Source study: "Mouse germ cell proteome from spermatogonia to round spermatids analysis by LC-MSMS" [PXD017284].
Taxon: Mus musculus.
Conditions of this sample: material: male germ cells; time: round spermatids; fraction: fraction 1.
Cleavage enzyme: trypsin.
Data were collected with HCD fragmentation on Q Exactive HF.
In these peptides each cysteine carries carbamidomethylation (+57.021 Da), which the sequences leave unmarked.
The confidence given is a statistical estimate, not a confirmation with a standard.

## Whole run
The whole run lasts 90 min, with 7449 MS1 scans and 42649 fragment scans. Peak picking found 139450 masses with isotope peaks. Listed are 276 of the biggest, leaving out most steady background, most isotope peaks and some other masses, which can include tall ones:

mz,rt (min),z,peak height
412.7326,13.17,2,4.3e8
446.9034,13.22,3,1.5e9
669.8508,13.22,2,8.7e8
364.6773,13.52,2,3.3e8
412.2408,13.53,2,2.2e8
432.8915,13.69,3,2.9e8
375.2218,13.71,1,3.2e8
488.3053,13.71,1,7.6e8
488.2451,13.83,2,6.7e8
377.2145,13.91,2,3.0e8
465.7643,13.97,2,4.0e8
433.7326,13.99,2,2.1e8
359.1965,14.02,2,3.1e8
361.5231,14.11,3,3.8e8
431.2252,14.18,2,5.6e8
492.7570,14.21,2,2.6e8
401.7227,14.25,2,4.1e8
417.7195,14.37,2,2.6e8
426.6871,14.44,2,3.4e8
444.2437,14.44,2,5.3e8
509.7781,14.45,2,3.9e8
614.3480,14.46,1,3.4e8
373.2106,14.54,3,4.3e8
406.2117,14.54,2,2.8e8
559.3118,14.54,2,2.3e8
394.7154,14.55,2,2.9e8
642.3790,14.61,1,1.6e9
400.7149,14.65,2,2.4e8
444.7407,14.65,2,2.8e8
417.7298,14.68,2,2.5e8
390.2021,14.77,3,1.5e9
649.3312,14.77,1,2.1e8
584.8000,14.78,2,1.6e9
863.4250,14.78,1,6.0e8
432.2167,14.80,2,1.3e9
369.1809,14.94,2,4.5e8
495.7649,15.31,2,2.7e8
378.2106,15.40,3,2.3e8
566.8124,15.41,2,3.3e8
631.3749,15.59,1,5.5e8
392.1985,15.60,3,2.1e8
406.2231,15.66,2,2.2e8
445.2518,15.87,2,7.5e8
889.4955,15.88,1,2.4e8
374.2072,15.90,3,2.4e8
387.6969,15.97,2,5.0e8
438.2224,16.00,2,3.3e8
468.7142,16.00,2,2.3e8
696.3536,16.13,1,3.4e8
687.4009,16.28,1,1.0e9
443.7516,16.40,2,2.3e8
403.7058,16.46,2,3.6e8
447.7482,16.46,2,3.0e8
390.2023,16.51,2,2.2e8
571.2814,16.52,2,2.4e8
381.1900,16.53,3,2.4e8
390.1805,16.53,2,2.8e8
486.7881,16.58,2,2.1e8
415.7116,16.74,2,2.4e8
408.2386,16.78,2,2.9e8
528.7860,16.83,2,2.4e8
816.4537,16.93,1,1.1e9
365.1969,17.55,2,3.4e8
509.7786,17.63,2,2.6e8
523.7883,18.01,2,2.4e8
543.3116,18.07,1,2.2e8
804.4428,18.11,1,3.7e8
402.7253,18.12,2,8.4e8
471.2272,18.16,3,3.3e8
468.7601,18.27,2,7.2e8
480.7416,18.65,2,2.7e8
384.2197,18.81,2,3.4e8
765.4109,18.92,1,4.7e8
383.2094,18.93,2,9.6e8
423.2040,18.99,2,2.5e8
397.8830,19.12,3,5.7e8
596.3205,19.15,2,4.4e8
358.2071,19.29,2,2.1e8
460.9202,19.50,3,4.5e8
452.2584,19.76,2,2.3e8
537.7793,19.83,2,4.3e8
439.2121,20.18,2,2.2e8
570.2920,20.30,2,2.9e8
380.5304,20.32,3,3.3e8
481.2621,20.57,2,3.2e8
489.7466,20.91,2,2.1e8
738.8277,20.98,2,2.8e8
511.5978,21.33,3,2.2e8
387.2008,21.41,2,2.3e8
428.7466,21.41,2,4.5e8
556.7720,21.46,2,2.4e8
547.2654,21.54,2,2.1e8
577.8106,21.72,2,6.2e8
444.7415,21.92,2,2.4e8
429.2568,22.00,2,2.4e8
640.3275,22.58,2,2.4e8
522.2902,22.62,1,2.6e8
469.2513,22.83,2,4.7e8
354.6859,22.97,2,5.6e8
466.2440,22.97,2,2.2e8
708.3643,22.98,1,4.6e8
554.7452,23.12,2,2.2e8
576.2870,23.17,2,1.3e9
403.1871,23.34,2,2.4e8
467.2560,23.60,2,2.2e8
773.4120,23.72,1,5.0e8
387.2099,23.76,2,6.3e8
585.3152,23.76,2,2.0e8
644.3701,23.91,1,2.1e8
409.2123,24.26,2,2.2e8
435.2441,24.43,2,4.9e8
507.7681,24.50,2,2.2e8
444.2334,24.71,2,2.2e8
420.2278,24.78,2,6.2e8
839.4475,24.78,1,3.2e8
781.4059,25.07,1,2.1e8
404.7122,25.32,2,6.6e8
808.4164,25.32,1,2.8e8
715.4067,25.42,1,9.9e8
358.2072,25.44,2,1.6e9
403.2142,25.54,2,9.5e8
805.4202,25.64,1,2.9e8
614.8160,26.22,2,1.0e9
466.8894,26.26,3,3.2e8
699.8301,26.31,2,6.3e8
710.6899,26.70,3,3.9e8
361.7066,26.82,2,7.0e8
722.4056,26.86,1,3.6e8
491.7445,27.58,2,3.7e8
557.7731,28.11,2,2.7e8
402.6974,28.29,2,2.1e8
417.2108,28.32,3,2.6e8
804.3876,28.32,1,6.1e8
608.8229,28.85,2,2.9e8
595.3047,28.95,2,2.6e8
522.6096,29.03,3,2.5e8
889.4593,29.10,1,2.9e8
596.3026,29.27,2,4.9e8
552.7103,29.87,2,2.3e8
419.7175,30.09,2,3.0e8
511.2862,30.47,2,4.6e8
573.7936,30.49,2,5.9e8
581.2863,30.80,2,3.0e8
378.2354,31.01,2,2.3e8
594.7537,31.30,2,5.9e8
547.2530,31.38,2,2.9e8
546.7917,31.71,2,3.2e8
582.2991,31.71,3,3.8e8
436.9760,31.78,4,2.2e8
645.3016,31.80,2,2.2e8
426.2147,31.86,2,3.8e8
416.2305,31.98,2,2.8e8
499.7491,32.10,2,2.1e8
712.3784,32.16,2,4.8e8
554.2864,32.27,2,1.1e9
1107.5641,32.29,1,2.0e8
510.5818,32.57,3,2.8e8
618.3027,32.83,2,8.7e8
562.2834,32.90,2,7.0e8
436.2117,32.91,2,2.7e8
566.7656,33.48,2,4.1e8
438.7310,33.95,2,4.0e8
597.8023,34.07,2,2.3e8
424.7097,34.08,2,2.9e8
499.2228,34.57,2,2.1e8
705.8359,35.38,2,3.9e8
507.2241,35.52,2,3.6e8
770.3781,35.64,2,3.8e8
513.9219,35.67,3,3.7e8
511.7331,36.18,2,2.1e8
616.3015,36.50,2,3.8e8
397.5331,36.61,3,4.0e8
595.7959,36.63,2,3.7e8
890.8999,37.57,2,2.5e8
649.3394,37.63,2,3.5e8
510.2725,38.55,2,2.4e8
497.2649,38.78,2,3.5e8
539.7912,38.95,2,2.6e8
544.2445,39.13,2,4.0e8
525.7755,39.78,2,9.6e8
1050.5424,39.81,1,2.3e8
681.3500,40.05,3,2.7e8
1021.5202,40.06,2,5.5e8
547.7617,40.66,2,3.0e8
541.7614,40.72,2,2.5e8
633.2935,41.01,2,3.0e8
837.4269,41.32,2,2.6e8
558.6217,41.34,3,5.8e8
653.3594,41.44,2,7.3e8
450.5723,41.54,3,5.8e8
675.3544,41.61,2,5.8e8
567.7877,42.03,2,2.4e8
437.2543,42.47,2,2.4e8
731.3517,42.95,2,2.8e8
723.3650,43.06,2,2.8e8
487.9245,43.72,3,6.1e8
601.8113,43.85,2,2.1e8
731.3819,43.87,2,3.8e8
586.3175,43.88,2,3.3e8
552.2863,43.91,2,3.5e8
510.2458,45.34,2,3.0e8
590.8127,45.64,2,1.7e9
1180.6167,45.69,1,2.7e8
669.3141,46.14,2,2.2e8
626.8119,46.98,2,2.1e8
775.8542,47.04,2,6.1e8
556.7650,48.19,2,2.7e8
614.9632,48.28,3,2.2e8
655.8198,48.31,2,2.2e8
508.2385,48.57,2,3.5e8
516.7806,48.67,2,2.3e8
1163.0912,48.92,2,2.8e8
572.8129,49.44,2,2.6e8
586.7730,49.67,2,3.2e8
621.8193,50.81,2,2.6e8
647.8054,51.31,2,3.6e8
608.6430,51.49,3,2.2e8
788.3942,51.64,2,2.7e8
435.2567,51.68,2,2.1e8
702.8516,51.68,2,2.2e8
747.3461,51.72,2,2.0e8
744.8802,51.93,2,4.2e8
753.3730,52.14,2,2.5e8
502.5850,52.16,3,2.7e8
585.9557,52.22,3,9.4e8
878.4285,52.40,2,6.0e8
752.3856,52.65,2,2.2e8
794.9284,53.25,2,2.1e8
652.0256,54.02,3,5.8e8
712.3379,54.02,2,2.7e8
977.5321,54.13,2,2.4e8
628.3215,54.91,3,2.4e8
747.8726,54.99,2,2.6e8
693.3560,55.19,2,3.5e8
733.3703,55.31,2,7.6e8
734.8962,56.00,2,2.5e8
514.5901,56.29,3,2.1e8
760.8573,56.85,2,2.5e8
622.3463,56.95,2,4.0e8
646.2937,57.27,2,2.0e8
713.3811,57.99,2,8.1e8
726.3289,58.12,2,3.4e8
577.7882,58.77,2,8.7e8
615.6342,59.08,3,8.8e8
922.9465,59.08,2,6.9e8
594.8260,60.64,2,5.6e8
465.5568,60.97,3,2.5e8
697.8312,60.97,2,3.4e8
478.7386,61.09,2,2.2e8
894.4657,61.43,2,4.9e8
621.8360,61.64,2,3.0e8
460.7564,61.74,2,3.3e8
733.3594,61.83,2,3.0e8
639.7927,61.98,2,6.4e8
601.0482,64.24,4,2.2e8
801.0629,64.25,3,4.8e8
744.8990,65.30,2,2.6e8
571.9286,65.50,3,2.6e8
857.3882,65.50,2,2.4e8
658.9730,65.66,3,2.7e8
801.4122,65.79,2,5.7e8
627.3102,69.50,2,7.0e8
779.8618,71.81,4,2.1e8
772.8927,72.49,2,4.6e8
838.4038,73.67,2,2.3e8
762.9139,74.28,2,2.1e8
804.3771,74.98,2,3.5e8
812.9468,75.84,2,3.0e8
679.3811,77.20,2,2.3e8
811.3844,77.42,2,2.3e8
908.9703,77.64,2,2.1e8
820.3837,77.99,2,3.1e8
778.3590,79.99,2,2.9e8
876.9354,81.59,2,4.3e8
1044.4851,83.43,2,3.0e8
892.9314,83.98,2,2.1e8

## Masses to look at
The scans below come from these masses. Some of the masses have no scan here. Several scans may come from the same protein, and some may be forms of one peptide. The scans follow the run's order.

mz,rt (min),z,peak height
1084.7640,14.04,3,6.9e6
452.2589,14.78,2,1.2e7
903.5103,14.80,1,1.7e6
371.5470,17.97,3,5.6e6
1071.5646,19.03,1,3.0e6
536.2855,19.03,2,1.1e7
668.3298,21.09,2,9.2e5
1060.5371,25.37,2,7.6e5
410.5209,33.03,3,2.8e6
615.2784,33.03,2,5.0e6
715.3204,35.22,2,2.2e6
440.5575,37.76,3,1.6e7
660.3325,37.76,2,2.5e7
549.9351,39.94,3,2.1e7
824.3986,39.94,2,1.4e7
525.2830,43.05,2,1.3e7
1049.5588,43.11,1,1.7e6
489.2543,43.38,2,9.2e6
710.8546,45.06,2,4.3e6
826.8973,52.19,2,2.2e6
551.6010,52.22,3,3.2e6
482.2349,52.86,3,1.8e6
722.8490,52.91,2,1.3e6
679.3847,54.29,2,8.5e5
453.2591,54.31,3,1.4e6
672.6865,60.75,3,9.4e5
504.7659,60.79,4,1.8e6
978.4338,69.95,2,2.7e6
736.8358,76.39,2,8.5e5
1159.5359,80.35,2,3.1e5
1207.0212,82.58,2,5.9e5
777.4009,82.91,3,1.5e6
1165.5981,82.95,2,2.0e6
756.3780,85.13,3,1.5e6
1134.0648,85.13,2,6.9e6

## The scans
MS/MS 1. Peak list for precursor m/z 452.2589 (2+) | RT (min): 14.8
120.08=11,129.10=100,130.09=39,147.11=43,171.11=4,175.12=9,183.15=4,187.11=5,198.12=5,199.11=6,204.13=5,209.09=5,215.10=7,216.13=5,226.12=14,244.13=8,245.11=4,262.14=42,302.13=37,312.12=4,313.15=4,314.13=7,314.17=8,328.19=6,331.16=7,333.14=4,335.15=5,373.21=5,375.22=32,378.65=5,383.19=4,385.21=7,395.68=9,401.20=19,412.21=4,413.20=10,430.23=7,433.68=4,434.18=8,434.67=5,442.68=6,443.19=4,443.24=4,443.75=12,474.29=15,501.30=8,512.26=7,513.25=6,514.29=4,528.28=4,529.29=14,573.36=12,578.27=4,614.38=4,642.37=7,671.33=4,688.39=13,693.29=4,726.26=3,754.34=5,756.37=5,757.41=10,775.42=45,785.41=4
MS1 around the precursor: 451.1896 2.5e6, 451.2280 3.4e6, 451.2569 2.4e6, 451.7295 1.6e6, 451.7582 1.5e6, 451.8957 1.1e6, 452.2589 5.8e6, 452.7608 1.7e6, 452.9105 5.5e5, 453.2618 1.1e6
Peaks accounted for: 147.11 y1; 262.14 y2; 375.22 y3; 474.29 y4; 573.36 y5; 688.39 y6; 775.42 y7; 216.13 b2; 331.16 b3; 430.23 b4; 529.29 b5; 642.37 b6; 757.41 b7; 129.10 y1-18; 130.09 y1-17; 244.13 y2-18; 245.11 y2-17; 198.12 b2-18; 199.11 b2-17; 313.15 b3-18; 314.13 b3-17; 412.21 b4-18; 413.20 b4-17; 501.30 a5; 614.38 a6; 443.75 p-17^2; 187.11 int DV-28; 215.10 int DV; 302.13 int SDV; 314.17 int DVV; 328.19 int VLD; 401.20 int SDVV
Call: KSDVVLDK
Posterior probability: 0.99
From: UPF0235 protein C15orf40 homolog (Q9CRC3)

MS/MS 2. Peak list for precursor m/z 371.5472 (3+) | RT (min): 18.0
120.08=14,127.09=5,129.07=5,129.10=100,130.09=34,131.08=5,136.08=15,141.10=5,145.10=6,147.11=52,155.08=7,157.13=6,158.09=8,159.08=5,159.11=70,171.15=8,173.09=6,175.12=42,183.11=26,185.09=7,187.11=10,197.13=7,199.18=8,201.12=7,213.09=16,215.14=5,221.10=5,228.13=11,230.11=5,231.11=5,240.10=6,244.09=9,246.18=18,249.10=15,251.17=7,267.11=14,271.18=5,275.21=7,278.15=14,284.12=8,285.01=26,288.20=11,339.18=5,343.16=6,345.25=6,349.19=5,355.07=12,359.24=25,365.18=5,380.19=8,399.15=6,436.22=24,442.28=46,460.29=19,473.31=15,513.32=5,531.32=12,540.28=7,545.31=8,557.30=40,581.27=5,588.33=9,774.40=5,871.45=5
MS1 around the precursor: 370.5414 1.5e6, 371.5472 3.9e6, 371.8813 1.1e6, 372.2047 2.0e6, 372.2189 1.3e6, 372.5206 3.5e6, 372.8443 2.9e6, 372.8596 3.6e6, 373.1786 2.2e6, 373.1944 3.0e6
Peaks accounted for: 147.11 y1; 246.18 y2; 345.25 y3; 473.31 y5; 588.33 y6; 774.40 y8; 871.45 y9; 129.10 y1-18; 130.09 y1-17
Call: IKPDAN(deam)GAVVK
Posterior probability: 0.99
From: RNA helicase (Ddx19b, Q8BZY3)

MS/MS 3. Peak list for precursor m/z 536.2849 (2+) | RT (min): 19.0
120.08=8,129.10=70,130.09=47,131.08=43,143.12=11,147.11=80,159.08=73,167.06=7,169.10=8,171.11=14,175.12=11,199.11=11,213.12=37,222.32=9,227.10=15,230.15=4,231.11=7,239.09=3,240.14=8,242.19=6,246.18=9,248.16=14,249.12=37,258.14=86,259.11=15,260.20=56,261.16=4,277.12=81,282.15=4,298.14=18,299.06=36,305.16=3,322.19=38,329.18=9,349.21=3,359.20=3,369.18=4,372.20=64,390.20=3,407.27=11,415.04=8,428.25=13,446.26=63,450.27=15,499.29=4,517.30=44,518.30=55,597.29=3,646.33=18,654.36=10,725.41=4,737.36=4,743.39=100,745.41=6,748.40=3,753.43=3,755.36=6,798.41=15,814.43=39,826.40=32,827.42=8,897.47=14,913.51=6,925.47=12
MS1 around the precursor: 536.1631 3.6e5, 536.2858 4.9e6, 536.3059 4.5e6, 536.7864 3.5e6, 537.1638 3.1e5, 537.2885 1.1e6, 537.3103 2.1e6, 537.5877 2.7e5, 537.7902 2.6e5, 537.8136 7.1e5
Peaks accounted for: 147.11 y1; 248.16 y2; 349.21 y3; 446.26 y4; 517.30 y5; 646.33 y6; 743.39 y7; 372.20 y7^2; 814.43 y8; 159.08 b2; 258.14 b3; 329.18 b4; 925.47 b10; 129.10 y1-18; 130.09 y1-17; 428.25 y4-18; 499.29 y5-18; 240.14 b3-18; 131.08 a2; 230.15 a3; 143.12 int AV-28; 169.10 int AP; 171.11 int AV; 199.11 int PT; 227.10 int PE; 298.14 int APE; 369.18 int APEA
Call: SAVAPEAPTTK
Posterior probability: 0.99
From: Adenylate kinase 7 (Ak7, F8WIC0)

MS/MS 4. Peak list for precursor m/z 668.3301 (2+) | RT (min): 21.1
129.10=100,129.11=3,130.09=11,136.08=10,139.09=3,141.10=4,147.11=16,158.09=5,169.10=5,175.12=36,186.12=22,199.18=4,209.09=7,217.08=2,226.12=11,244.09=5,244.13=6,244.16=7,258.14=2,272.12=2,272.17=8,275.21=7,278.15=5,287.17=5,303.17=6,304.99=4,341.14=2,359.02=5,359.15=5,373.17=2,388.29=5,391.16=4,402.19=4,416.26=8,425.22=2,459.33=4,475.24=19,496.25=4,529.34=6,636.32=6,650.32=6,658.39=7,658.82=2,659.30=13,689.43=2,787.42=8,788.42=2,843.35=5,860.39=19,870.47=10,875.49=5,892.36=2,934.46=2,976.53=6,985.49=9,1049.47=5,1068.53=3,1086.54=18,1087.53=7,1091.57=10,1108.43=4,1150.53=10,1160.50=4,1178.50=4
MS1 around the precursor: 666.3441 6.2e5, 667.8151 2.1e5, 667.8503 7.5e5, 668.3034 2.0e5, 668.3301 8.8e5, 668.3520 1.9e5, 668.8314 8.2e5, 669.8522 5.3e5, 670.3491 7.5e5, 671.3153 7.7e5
Peaks accounted for: 175.12 y1; 303.17 y2; 416.26 y3; 529.34 y4; 658.39 y5; 787.42 y6; 934.46 y7; 1049.47 y8; 1150.53 y9; 186.12 b2; 287.17 b3; 402.19 b4; 158.09 y1-17; 870.47 y7-64; 985.49 y8-64; 169.10 b2-17; 636.32 p-64^2; 129.11 imm R
Call: GKTDM(ox)EEIIQR
Posterior probability: 0.99
From: Polyadenylate-binding protein-interacting protein 1 (Paip1, Q8VE62)

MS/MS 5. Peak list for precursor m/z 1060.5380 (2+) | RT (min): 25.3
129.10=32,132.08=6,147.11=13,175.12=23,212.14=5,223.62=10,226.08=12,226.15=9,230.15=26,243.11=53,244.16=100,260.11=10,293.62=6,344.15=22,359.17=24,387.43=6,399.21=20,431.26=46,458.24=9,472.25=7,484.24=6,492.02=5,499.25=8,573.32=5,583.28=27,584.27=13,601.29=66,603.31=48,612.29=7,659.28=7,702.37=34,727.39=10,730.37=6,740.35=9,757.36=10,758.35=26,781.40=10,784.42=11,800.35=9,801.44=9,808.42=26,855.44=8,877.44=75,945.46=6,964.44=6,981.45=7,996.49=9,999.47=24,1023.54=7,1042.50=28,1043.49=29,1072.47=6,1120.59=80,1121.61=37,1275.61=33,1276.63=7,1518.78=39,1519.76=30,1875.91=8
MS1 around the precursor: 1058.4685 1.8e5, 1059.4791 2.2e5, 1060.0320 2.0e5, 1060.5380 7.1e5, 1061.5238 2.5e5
Peaks accounted for: 147.11 y1; 244.16 y2; 727.39 y7; 784.42 y8; 855.44 y9; 1023.54 y11; 1120.59 y12; 1518.78 y16; 243.11 b2; 344.15 b3; 472.25 b4; 601.29 b5; 999.47 b9; 1875.91 b19; 129.10 y1-18; 226.15 y2-18; 226.08 b2-17; 583.28 b5-18; 584.27 b5-17; 212.14 int TK-18; 230.15 int TK
Call: NQTKEPETAPPAAGPVATDPK picked at isotope +1
Posterior probability: 0.99
From: UPF0235 protein C15orf40 homolog (Q9CRC3)

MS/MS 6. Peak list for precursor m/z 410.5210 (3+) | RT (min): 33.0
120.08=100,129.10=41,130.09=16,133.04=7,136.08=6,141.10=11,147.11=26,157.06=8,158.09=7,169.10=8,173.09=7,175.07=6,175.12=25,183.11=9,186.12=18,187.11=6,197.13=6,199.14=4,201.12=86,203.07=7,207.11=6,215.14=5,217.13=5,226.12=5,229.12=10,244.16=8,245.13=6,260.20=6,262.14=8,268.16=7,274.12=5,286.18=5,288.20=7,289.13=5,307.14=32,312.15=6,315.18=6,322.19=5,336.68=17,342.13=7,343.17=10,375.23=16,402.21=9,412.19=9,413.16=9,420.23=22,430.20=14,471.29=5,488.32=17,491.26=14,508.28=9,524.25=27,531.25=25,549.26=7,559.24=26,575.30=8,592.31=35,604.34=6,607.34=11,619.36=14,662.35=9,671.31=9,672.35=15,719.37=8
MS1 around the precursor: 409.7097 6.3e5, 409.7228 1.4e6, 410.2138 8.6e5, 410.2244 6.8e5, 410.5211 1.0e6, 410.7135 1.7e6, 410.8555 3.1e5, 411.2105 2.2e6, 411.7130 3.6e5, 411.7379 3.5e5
Peaks accounted for: 175.12 y1; 322.19 y2; 524.25 y4; 671.31 y5; 343.17 b3; 430.20 b4; 559.24 b5; 158.09 y1-17; 412.19 b4-18; 315.18 a3; 402.21 a4; 531.25 a5; 120.08 imm F
Call: RGESEFDSFR
Posterior probability: 0.99
From: 3'-5' RNA helicase YTHDC2 (Ythdc2, B2RR83)

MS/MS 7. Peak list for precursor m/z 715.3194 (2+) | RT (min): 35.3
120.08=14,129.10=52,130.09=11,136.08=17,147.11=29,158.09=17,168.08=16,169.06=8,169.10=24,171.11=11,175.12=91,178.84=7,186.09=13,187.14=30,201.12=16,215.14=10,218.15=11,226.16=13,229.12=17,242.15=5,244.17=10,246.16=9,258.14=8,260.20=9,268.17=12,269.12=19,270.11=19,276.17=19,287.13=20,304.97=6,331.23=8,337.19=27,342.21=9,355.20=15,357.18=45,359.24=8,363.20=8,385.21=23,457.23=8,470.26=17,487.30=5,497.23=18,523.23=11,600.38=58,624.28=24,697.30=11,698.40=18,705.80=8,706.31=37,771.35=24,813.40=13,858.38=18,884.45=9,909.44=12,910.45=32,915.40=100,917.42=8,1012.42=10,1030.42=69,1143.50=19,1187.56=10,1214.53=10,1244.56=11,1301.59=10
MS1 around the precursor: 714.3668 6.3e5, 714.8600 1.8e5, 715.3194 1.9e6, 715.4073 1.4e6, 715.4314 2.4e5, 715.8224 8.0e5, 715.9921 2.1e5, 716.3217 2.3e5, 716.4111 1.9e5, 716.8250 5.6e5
Peaks accounted for: 175.12 y1; 276.17 y2; 363.20 y3; 523.23 y4; 624.28 y5; 771.35 y6; 858.38 y7; 915.40 y8; 1030.42 y9; 1143.50 y10; 1244.56 y11; 1301.59 y12; 186.09 b2; 287.13 b3; 1012.42 y9-18; 168.08 b2-18; 169.06 b2-17; 269.12 b3-18; 270.11 b3-17; 497.23 b5-18; 158.09 a2; 706.31 p-18^2; 187.14 int TL-28; 201.12 int LD-28; 215.14 int TL; 229.12 int LD; 120.08 imm F
Call: QGTLDGSFTCSTR
Posterior probability: 0.99
From: Sentrin-specific protease 1 (Senp1, P59110)

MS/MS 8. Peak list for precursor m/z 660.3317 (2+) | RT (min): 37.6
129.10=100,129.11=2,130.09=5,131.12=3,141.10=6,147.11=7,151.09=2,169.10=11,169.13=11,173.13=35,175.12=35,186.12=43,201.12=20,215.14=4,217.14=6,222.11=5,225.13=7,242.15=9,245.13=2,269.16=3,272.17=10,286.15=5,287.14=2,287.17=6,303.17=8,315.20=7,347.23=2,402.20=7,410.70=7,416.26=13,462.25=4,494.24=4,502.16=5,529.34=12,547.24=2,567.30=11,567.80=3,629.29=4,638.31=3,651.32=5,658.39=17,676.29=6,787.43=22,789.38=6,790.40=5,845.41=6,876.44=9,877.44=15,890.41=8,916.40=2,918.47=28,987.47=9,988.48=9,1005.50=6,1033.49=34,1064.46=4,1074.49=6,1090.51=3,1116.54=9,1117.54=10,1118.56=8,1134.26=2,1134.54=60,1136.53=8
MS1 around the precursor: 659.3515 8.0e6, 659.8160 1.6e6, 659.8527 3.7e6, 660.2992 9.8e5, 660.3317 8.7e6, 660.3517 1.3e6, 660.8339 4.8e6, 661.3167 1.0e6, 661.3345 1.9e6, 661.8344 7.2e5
Against scan 4, this peptide measures about 16.00 Da lighter. The peaks in common include scan 4's b3, b4, y1, y2, y3, y4, y5 and y6. Shifted by that mass: scan 4's y7 to 918.47, y8 to 1033.49, y9 to 1134.54.
Peaks accounted for: 175.12 y1; 303.17 y2; 416.26 y3; 529.34 y4; 658.39 y5; 787.43 y6; 918.47 y7; 1033.49 y8; 1134.54 y9; 186.12 b2; 287.17 b3; 402.20 b4; 286.15 y2-17; 1116.54 y9-18; 169.10 b2-17; 269.16 b3-18; 242.15 int IQ; 129.11 imm R; 1117.54 y9-18 13C
Call: GKTDMEEIIQR
Posterior probability: 0.99
From: Polyadenylate-binding protein-interacting protein 1 (Paip1, Q8VE62)

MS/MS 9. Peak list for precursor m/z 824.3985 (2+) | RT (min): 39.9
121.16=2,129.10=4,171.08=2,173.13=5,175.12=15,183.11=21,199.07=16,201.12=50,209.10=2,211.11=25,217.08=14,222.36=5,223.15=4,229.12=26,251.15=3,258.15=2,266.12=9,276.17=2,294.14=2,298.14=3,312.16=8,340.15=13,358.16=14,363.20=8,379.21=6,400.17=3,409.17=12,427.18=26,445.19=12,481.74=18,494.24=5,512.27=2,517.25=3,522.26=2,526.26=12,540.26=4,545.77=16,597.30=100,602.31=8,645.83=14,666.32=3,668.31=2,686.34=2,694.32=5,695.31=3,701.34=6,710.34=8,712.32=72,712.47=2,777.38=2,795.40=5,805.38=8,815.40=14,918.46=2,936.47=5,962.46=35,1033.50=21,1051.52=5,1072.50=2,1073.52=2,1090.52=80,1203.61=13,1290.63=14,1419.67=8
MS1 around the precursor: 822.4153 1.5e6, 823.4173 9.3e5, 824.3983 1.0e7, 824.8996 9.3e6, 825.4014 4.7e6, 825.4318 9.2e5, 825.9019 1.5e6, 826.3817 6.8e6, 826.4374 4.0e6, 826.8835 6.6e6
Peaks accounted for: 175.12 y1; 276.17 y2; 363.20 y3; 526.26 y4; 597.30 y5; 712.32 y6; 962.46 y8; 481.74 y8^2; 1033.50 y9; 517.25 y9^2; 1090.52 y10; 545.77 y10^2; 1203.61 y11; 602.31 y11^2; 1290.63 y12; 645.83 y12^2; 1419.67 y13; 710.34 y13^2; 229.12 b2; 358.16 b3; 445.19 b4; 686.34 b7; 936.47 b9; 695.31 y6-17; 1072.50 y10-18; 701.34 y13-18^2; 211.11 b2-18; 340.15 b3-18; 427.18 b4-18; 540.26 b5-18; 805.38 b8-18; 918.46 b9-18; 201.12 a2; 815.40 p-18^2; 199.07 int ES-18; 209.10 int AH; 217.08 int ES; 223.15 int HL-28; 251.15 int HL; 258.15 int SIG; 266.12 int GAH; 379.21 int IGAH
Call: EVESIGAHLN(deam)AYSTR
Posterior probability: 0.99
From: Cytochrome b-c1 complex subunit 1, mitochondrial (Uqcrc1, Q9CZ13)

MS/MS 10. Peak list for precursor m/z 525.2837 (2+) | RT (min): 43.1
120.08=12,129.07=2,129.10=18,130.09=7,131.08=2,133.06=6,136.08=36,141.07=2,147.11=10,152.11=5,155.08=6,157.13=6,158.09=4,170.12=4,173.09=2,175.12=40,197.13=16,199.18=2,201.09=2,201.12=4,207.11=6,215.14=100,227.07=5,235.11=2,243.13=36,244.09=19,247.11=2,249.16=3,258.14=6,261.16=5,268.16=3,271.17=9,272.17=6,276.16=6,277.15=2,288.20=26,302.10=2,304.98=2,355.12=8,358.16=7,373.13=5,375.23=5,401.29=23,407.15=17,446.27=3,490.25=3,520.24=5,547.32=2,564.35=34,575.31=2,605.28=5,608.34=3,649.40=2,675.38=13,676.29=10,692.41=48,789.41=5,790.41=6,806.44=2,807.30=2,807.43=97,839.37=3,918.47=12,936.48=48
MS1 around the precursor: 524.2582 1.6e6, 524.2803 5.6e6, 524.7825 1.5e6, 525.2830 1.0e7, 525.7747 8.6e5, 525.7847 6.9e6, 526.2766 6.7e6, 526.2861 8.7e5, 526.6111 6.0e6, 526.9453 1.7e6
Peaks accounted for: 175.12 y1; 288.20 y2; 401.29 y3; 564.35 y4; 692.41 y5; 807.43 y6; 936.48 y7; 243.13 b2; 358.16 b3; 158.09 y1-17; 271.17 y2-17; 547.32 y4-17; 675.38 y5-17; 790.41 y6-17; 918.47 y7-18; 215.14 a2; 244.09 int DQ; 249.16 int YI-28; 277.15 int YI; 355.12 int EDQ-18; 373.13 int EDQ; 407.15 int DQY; 520.24 int DQYI; 136.08 imm Y
Call: LEDQYIIR
Posterior probability: 0.99
From: Adenylate kinase 7 (Ak7, F8WIC0)

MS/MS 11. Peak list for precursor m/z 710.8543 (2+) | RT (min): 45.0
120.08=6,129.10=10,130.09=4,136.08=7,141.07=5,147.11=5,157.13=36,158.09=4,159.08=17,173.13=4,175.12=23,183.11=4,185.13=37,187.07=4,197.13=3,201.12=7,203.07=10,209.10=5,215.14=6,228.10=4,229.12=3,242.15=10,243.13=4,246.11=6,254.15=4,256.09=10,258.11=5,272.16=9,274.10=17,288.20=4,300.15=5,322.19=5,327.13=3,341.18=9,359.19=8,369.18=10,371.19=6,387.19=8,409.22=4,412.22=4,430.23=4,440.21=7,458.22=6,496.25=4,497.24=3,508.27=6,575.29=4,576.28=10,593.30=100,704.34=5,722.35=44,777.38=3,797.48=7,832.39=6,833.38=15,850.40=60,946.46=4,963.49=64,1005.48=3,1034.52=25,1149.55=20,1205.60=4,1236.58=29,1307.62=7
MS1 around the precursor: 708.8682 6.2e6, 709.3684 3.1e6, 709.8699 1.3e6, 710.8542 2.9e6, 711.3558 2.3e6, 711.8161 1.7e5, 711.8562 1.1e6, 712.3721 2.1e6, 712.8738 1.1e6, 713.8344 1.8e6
Peaks accounted for: 175.12 y1; 322.19 y2; 409.22 y3; 496.25 y4; 593.30 y5; 722.35 y6; 850.40 y7; 963.49 y8; 1034.52 y9; 1149.55 y10; 1236.58 y11; 1307.62 y12; 185.13 b2; 272.16 b3; 387.19 b4; 458.22 b5; 158.09 y1-17; 576.28 y5-17; 704.34 y6-18; 832.39 y7-18; 833.38 y7-17; 946.46 y8-17; 254.15 b3-18; 369.18 b4-18; 440.21 b5-18; 157.13 a2; 359.19 a4; 430.23 a5; 141.07 int AS-18; 159.08 int AS; 187.07 int N(deam)A; 203.07 int SN(deam); 242.15 int LQ; 256.09 int ASN(deam)-18; 258.11 int QE; 274.10 int ASN(deam); 300.15 int N(deam)AL; 371.19 int LQE; 120.08 imm F
Call: LASN(deam)ALQEPSSFR
Posterior probability: 0.99
From: 3'-5' RNA helicase YTHDC2 (Ythdc2, B2RR83)

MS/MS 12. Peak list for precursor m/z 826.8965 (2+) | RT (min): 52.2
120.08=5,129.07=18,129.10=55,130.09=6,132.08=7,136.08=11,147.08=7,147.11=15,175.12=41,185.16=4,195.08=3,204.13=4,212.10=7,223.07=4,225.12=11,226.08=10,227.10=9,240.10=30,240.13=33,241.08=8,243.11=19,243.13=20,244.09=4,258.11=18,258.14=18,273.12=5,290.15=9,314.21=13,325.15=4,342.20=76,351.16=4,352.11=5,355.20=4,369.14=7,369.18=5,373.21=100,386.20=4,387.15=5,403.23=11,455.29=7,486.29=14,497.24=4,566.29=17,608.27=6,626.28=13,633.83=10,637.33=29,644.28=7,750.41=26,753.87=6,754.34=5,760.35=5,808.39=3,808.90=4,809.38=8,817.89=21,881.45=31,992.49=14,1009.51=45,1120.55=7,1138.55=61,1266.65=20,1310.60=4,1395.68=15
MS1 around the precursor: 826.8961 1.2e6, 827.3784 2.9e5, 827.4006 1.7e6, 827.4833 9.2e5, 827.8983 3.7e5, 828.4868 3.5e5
Peaks accounted for: 175.12 y1; 290.15 y2; 403.23 y3; 566.29 y4; 637.33 y5; 750.41 y6; 881.45 y7; 1009.51 y8; 1138.55 y9; 1266.65 y10; 633.83 y10^2; 1395.68 y11; 258.11 b2; 387.15 b3; 644.28 b5; 273.12 y2-17; 386.20 y3-17; 992.49 y8-17; 1120.55 y9-18; 753.87 y12-17^2; 240.10 b2-18; 241.08 b2-17; 369.14 b3-18; 497.24 b4-18; 626.28 b5-18; 817.89 p-18^2; 240.13 int EK-18; 258.14 int EK; 136.08 imm Y
Call: EQEKEQMLAYLDR
Posterior probability: 0.99
From: Cilia- and flagella-associated protein 45 (Cfap45, Q9D9U9)

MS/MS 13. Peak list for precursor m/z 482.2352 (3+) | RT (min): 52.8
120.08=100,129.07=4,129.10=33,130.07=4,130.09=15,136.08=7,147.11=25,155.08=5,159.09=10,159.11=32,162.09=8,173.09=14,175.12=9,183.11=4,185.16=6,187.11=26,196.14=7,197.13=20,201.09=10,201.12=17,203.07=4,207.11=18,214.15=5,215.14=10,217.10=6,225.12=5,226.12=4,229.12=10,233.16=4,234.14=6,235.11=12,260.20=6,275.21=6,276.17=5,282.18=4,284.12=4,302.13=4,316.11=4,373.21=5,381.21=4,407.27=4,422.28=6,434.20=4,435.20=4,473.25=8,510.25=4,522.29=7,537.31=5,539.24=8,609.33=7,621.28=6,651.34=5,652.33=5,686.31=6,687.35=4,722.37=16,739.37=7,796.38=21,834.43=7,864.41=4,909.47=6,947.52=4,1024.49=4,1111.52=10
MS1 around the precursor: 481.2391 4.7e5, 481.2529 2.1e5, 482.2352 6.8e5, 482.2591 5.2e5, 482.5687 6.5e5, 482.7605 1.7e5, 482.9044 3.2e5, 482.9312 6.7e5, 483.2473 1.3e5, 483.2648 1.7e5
Peaks accounted for: 147.11 y1; 275.21 y2; 422.28 y3; 537.31 y4; 652.33 y5; 739.37 y6; 796.38 y7; 909.47 y8; 1024.49 y9; 1111.52 y10; 235.11 b2; 129.10 y1-18; 130.09 y1-17; 217.10 b2-18; 207.11 a2; 284.12 int VSD-18; 302.13 int VSD; 120.08 imm F
Call: FSVSDLGSDDFKK
Posterior probability: 0.99
From: Predicted gene, 61610 (Gm61610, A0ABA7IXF1)

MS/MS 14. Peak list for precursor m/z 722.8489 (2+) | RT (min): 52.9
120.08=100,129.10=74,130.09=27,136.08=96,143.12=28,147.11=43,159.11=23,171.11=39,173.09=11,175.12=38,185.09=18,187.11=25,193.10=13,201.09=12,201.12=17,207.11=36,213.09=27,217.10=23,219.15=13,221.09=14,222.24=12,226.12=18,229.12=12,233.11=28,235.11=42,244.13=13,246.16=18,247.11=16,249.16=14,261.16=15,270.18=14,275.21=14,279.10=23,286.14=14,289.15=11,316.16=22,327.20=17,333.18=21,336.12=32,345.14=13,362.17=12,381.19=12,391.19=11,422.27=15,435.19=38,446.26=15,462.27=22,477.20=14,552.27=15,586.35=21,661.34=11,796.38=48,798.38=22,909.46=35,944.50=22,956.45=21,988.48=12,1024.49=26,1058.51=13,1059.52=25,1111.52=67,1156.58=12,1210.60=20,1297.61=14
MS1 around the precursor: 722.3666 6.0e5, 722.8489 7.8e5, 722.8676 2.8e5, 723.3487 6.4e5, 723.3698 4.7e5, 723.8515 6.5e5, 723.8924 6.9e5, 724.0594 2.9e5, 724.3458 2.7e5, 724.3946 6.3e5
Same neutral mass as scan 13, in a different charge state and at about the same time. The peaks in common include scan 13's b2, y1, y2, y3, y7, y8, y9 and y10.
Peaks accounted for: 147.11 y1; 275.21 y2; 422.27 y3; 796.38 y7; 909.46 y8; 1024.49 y9; 1111.52 y10; 1297.61 y12; 235.11 b2; 129.10 y1-18; 130.09 y1-17; 217.10 b2-18; 316.16 b3-18; 207.11 a2; 286.14 int DLG; 391.19 int DFK; 120.08 imm F
Call: FSVSDLGSDDFKK
Posterior probability: 0.99
From: Predicted gene, 61610 (Gm61610, A0ABA7IXF1)

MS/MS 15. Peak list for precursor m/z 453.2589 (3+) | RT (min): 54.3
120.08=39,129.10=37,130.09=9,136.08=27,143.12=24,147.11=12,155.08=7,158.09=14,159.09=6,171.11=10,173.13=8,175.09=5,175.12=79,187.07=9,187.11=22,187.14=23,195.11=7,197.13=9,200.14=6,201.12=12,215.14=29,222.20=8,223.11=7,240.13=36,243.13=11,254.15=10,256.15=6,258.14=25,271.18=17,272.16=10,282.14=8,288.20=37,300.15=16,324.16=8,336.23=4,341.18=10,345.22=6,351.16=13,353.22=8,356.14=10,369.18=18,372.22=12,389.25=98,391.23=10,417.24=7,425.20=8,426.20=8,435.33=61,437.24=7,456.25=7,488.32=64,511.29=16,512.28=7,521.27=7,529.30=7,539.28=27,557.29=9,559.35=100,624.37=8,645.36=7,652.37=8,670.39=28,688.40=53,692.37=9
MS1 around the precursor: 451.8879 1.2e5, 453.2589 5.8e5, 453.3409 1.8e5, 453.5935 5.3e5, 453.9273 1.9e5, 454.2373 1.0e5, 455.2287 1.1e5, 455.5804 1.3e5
Peaks accounted for: 175.12 y1; 288.20 y2; 389.25 y3; 488.32 y4; 559.35 y5; 688.40 y6; 258.14 b2; 557.29 b5; 158.09 y1-17; 271.18 y2-17; 372.22 y3-17; 240.13 b2-18; 369.18 b3-18; 426.20 b4-18; 539.28 b5-18; 652.37 b6-18; 529.30 a5; 143.12 int GI-28; 171.11 int GI; 173.13 int VT-28; 187.07 int EG; 187.14 int TI-28; 197.13 int TI-18; 201.12 int VT; 215.14 int TI; 243.13 int LE; 254.15 int AVT-18; 272.16 int AVT; 282.14 int EGI-18; 300.15 int EGI
Call: EKEGILEAVTIR
Posterior probability: 0.99
From: Cilia- and flagella-associated protein 45 (Cfap45, Q9D9U9)

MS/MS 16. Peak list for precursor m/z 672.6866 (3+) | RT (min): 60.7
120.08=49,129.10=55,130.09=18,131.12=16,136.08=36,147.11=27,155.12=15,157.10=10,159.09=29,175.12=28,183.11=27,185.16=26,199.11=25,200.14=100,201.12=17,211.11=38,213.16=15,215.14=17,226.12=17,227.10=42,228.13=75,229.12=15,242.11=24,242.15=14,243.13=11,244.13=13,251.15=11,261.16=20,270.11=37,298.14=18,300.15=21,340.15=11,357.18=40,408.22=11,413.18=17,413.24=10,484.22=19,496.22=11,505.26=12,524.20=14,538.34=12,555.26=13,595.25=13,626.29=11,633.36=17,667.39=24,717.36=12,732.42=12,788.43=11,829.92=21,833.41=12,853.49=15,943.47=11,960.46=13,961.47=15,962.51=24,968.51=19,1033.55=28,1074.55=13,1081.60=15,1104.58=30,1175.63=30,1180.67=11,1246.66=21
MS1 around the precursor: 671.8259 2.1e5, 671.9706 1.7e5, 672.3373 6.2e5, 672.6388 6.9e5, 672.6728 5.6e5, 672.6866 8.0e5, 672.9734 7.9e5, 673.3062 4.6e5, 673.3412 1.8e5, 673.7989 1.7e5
Peaks accounted for: 175.12 y1; 538.34 y4; 667.39 y5; 853.49 y7; 968.51 y8; 1081.60 y9; 1180.67 y10; 242.15 b2; 943.47 y16-17^2
Call: LQEQEHAVLDSVELHLR
Posterior probability: 0.90
From: Sentrin-specific protease 1 (Senp1, P59110)
Likely co-fragmented peptide: NLEPEWAAAATEVKEQTK (3+), giving 147.11 y1; 228.13 b2; 357.18 b3; 505.26 y4; 633.36 y5; 732.42 y6; 962.51 y8; 1033.55 y9; 1104.58 y10; 1175.63 y11; 1246.66 y12

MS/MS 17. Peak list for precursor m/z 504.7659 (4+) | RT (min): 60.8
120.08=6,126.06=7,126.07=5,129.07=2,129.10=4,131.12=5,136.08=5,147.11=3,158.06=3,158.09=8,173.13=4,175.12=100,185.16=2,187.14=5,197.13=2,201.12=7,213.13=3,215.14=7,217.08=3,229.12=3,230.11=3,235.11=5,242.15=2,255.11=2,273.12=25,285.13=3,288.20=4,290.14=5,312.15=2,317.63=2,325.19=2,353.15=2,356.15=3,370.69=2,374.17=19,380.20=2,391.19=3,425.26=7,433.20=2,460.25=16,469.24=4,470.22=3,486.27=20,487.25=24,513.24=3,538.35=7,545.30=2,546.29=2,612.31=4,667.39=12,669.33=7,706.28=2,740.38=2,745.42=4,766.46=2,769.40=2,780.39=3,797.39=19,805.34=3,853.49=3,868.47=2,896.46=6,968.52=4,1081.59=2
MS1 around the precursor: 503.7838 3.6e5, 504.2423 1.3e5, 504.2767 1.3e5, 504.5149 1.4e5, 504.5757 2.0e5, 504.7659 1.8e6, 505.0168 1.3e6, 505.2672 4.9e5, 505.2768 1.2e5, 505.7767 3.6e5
The same neutral mass as scan 16, in a different charge state and at about the same time. Recurring here: that scan's b2, y1, y4, y5, y7, y8 and y9.
Peaks accounted for: 175.12 y1; 288.20 y2; 425.26 y3; 213.13 y3^2; 538.35 y4; 667.39 y5; 766.46 y6; 853.49 y7; 968.52 y8; 1081.59 y9; 242.15 b2; 158.09 y1-17; 325.19 y5-18^2
Call: LQEQEHAVLDSVELHLR
Posterior probability: 0.99
From: Sentrin-specific protease 1 (Senp1, P59110)

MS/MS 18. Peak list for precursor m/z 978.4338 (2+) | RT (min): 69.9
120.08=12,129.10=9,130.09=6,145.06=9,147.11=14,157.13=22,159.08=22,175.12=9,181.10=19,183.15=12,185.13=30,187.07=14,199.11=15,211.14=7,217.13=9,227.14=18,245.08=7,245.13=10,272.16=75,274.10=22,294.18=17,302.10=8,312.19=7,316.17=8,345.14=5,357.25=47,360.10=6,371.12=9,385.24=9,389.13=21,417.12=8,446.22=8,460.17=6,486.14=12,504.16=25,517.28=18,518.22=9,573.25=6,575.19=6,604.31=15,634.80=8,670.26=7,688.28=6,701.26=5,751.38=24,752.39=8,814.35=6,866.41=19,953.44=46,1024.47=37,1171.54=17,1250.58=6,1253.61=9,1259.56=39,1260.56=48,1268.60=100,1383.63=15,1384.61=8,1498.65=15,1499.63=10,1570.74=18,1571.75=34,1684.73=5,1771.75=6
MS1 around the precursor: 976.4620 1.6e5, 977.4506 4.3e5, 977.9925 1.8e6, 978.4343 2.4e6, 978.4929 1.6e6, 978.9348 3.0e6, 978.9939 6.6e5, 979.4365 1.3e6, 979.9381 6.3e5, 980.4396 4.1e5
Peaks accounted for: 147.11 y1; 357.25 y3; 517.28 y4; 604.31 y5; 751.38 y6; 866.41 y7; 953.44 y8; 1024.47 y9; 1171.54 y10; 1268.60 y11; 634.80 y11^2; 1383.63 y12; 1498.65 y13; 814.35 y14^2; 1771.75 y16; 185.13 b2; 272.16 b3; 573.25 b6; 688.28 b7; 129.10 y1-18; 130.09 y1-17; 1250.58 y11-18; 157.13 a2; 145.06 int SG; 159.08 int AS; 183.15 int PI-28; 187.07 int GE; 211.14 int PI; 217.13 int PF-28; 245.08 int ED; 245.13 int PF; 274.10 int SGE; 302.10 int GED; 316.17 int PFA; 345.14 int ASGE; 360.10 int EDD; 389.13 int SGED; 417.12 int GEDD; 120.08 imm F
Call: LASGEDDPFASDFSCPIK
Posterior probability: 0.99
From: Nuclear pore complex protein Nup88 (Nup88, Q8CEC0)

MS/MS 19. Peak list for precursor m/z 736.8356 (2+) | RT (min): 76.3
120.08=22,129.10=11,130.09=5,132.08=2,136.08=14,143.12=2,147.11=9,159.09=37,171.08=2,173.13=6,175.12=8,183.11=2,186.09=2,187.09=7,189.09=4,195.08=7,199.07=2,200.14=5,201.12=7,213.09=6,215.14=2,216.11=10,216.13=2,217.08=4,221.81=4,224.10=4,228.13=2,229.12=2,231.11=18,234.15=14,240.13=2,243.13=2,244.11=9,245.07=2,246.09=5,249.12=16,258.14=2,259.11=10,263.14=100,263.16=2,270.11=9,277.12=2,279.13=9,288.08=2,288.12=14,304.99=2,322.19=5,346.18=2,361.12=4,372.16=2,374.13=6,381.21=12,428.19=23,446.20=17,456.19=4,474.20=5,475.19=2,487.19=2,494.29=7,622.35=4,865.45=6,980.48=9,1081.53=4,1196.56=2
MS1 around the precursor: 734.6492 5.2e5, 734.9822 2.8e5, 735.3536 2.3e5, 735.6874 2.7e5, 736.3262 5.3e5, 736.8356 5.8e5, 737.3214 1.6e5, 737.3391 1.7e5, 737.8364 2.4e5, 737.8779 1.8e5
Peaks accounted for: 147.11 y1; 234.15 y2; 381.21 y3; 494.29 y4; 622.35 y5; 865.45 y7; 980.48 y8; 1081.53 y9; 1196.56 y10; 277.12 b2; 129.10 y1-18; 130.09 y1-17; 216.13 y2-18; 259.11 b2-18; 374.13 b3-18; 475.19 b4-18; 249.12 a2; 487.19 int N(deam)GWQ; 120.08 imm F; 159.09 imm W
Call: EFDTN(deam)GWQLFSK
Posterior probability: 0.99
From: Sentrin-specific protease 1 (Senp1, P59110)

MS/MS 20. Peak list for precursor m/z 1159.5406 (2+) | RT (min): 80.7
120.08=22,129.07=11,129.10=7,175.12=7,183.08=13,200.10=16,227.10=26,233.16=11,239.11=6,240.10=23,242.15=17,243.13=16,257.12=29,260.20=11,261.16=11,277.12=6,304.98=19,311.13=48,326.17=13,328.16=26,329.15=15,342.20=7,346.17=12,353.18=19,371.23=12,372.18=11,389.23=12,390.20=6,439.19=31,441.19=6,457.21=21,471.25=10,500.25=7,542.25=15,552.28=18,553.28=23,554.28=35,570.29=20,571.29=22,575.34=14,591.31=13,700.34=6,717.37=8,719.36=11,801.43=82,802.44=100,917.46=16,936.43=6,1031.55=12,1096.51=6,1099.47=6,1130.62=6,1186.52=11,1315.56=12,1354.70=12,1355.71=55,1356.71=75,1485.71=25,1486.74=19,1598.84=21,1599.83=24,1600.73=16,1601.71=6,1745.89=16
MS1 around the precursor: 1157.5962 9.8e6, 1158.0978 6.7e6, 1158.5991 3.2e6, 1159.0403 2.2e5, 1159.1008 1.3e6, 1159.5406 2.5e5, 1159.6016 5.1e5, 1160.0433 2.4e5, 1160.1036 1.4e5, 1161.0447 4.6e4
Peaks accounted for: 175.12 y1; 591.31 y5; 936.43 y8; 1099.47 y9; 1186.52 y10; 1315.56 y11; 342.20 b3; 471.25 b4; 717.37 b6; 120.08 imm F
Call: VIEEFVN(deam)GLESYTEDSESLR picked at isotope +1
Posterior probability: 0.80
Lower-ranked matches: VIEEFVNGLESYTEDSESLR picked at isotope +2 (prob. 0.10)
The 1 Da shift has two readings: isotope or deamidation.
From: Fanconi anemia group D2 protein homolog (Fancd2, Q80V62)

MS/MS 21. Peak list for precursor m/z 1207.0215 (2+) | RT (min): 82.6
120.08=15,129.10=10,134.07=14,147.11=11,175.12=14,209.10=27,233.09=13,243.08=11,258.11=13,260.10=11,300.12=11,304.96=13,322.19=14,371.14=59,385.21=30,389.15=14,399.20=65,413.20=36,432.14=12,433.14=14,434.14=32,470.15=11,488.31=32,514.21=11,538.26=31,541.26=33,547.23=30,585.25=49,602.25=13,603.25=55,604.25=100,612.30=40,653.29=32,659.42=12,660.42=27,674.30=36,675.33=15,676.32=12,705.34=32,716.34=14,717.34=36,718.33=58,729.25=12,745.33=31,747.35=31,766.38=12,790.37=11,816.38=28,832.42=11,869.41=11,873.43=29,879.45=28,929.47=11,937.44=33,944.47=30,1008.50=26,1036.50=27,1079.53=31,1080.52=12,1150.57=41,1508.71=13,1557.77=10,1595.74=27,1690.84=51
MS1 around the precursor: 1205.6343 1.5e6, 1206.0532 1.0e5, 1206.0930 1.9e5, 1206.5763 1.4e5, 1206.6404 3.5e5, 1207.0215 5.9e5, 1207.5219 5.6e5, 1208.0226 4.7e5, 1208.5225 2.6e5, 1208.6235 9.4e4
Peaks accounted for: 399.20 y4; 790.37 y7; 937.44 y8; 1036.50 y9; 1508.71 y13; 1595.74 y14; 389.15 b3; 243.08 b2-18; 371.14 b3-18; 729.25 b6-18; 233.09 a2; 120.08 imm F
Call: EMQENDASMQNVVFDYLHATA
Posterior probability: 0.90
From: Cytochrome b-c1 complex subunit 1, mitochondrial (Uqcrc1, Q9CZ13)

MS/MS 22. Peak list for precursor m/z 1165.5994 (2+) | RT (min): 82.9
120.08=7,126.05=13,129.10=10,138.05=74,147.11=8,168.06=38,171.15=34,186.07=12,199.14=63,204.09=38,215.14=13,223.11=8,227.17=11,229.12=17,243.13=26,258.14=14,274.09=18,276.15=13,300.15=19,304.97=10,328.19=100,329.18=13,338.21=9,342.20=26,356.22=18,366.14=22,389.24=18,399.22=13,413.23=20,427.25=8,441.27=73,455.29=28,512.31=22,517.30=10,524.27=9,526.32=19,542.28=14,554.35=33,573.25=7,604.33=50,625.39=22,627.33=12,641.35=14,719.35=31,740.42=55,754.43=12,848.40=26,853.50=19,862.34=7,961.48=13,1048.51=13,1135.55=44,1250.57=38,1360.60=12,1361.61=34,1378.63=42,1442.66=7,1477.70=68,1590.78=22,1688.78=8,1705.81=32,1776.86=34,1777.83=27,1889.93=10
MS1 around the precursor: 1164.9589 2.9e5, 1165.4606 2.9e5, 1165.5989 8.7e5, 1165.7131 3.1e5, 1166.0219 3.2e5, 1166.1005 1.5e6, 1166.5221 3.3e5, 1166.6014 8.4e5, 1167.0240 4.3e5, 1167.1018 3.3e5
Peaks accounted for: 147.11 y1; 276.15 y2; 389.24 y3; 517.30 y4; 604.33 y5; 719.35 y6; 848.40 y7; 961.48 y8; 1048.51 y9; 1135.55 y10; 1250.57 y11; 1378.63 y12; 1477.70 y13; 1590.78 y14; 1705.81 y15; 1776.86 y16; 1889.93 y17; 199.14 b2; 328.19 b3; 441.27 b4; 554.35 b5; 625.39 b6; 740.42 b7; 853.50 b8; 129.10 y1-18; 258.14 y2-18; 1361.61 y12-17; 1688.78 y15-17; 171.15 a2; 215.14 int EL-28; 227.17 int LL; 229.12 int VE; 243.13 int EL; 300.15 int LAD; 338.21 int ELL-18; 342.20 int VEL; 356.22 int ELL; 399.22 int ADIV; 427.25 int ELLA; 455.29 int VELL
Call: VVELLADIVQN(deam)SSLEDSQIEK
Posterior probability: 0.99
From: Cytochrome b-c1 complex subunit 1, mitochondrial (Uqcrc1, Q9CZ13)

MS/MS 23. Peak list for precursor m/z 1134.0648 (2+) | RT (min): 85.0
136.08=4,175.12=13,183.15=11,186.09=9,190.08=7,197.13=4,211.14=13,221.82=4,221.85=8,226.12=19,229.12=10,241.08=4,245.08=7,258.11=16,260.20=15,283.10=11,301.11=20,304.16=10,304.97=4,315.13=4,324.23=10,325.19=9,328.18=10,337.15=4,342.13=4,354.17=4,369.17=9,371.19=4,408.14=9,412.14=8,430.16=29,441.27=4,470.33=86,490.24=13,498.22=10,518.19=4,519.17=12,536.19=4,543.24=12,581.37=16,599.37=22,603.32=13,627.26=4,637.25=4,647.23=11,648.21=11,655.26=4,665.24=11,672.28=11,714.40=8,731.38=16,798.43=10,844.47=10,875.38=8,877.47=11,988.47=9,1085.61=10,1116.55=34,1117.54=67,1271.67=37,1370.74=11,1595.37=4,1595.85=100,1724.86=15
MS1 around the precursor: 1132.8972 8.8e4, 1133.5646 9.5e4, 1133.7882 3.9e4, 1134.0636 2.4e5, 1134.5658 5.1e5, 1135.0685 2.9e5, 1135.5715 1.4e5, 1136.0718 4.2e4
Peaks accounted for: 175.12 y1; 304.16 y2; 490.24 y3; 603.32 y4; 731.38 y5; 844.47 y6; 1085.61 y8; 1271.67 y10; 1370.74 y11; 1595.85 y13; 798.43 y13^2; 301.11 b3; 430.16 b4; 543.24 b5; 672.28 b6; 283.10 b3-18; 412.14 b4-18; 655.26 b6-17; 315.13 int GQE; 325.19 int PQV; 371.19 int QEL
Call: DGQELEPQVGEQLLQLWER
Posterior probability: 0.99
From: 3'-5' RNA helicase YTHDC2 (Ythdc2, B2RR83)

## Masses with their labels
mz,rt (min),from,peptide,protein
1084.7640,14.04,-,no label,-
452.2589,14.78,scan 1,KSDVVLDK,UPF0235 protein C15orf40 homolog (Q9CRC3)
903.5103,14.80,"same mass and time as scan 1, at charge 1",KSDVVLDK,UPF0235 protein C15orf40 homolog (Q9CRC3)
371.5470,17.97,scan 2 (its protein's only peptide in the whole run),IKPDAN(deam)GAVVK,Ddx19b (rests on one peptide)
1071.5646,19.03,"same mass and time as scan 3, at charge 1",SAVAPEAPTTK,Ak7
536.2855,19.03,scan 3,SAVAPEAPTTK,Ak7
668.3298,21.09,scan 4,GKTDM(ox)EEIIQR,Paip1
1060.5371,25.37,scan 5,NQTKEPETAPPAAGPVATDPK picked at isotope +1,UPF0235 protein C15orf40 homolog (Q9CRC3)
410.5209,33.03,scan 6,RGESEFDSFR,Ythdc2
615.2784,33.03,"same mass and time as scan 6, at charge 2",RGESEFDSFR,Ythdc2
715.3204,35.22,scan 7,QGTLDGSFTCSTR,Senp1
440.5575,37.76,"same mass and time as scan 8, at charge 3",GKTDMEEIIQR,Paip1
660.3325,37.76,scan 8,GKTDMEEIIQR,Paip1
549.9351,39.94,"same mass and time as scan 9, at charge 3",EVESIGAHLN(deam)AYSTR,Uqcrc1
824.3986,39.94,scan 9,EVESIGAHLN(deam)AYSTR,Uqcrc1
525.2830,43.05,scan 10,LEDQYIIR,Ak7
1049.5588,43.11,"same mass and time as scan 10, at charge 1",LEDQYIIR,Ak7
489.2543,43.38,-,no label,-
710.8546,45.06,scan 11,LASN(deam)ALQEPSSFR,Ythdc2
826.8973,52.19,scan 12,EQEKEQMLAYLDR,Cfap45
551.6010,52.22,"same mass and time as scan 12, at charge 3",EQEKEQMLAYLDR,Cfap45
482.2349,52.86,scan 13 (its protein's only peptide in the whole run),FSVSDLGSDDFKK,"Predicted gene, 61610 (A0ABA7IXF1) (rests on one peptide)"
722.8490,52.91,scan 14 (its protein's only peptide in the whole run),FSVSDLGSDDFKK,"Predicted gene, 61610 (A0ABA7IXF1) (rests on one peptide)"
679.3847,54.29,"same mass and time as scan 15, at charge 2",EKEGILEAVTIR,Cfap45
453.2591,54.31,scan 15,EKEGILEAVTIR,Cfap45
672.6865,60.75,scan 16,LQEQEHAVLDSVELHLR,Senp1
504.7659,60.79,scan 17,LQEQEHAVLDSVELHLR,Senp1
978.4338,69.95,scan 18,LASGEDDPFASDFSCPIK,Nup88
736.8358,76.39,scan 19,EFDTN(deam)GWQLFSK,Senp1
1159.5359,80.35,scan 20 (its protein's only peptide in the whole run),VIEEFVN(deam)GLESYTEDSESLR picked at isotope +1 (uncertain),Fancd2 (rests on one peptide)
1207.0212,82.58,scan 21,EMQENDASMQNVVFDYLHATA,Uqcrc1
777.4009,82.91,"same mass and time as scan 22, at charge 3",VVELLADIVQN(deam)SSLEDSQIEK,Uqcrc1
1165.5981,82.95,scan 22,VVELLADIVQN(deam)SSLEDSQIEK,Uqcrc1
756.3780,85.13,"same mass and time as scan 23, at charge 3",DGQELEPQVGEQLLQLWER,Ythdc2
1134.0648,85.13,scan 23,DGQELEPQVGEQLLQLWER,Ythdc2

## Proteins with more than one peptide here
- Scans 1 and 5: 2 peptides of UPF0235 protein C15orf40 homolog (Q9CRC3). These scans cover residues 13-33 and 88-95 of its 126 residues.
- Scans 3 and 10: 2 peptides of Adenylate kinase 7 (Ak7, F8WIC0). These scans cover residues 60-70 and 455-462 of its 723 residues.
- Scans 6, 11 and 23: 3 peptides of 3'-5' RNA helicase YTHDC2 (Ythdc2, B2RR83). These scans cover residues 196-205, 1084-1096 and 1417-1435 of its 1445 residues.
- Scans 7, 16, 17 and 19: 3 peptides of Sentrin-specific protease 1 (Senp1, P59110). These scans cover residues 51-63, 371-387 and 574-585 of its 640 residues.
- Scans 9, 21 and 22: 3 peptides of Cytochrome b-c1 complex subunit 1, mitochondrial (Uqcrc1, Q9CZ13). These scans cover residues 112-126, 143-163 and 171-191 of its 480 residues.
- Scans 12 and 15: 2 peptides of Cilia- and flagella-associated protein 45 (Cfap45, Q9D9U9). These scans cover residues 134-145 and 280-292 of its 551 residues.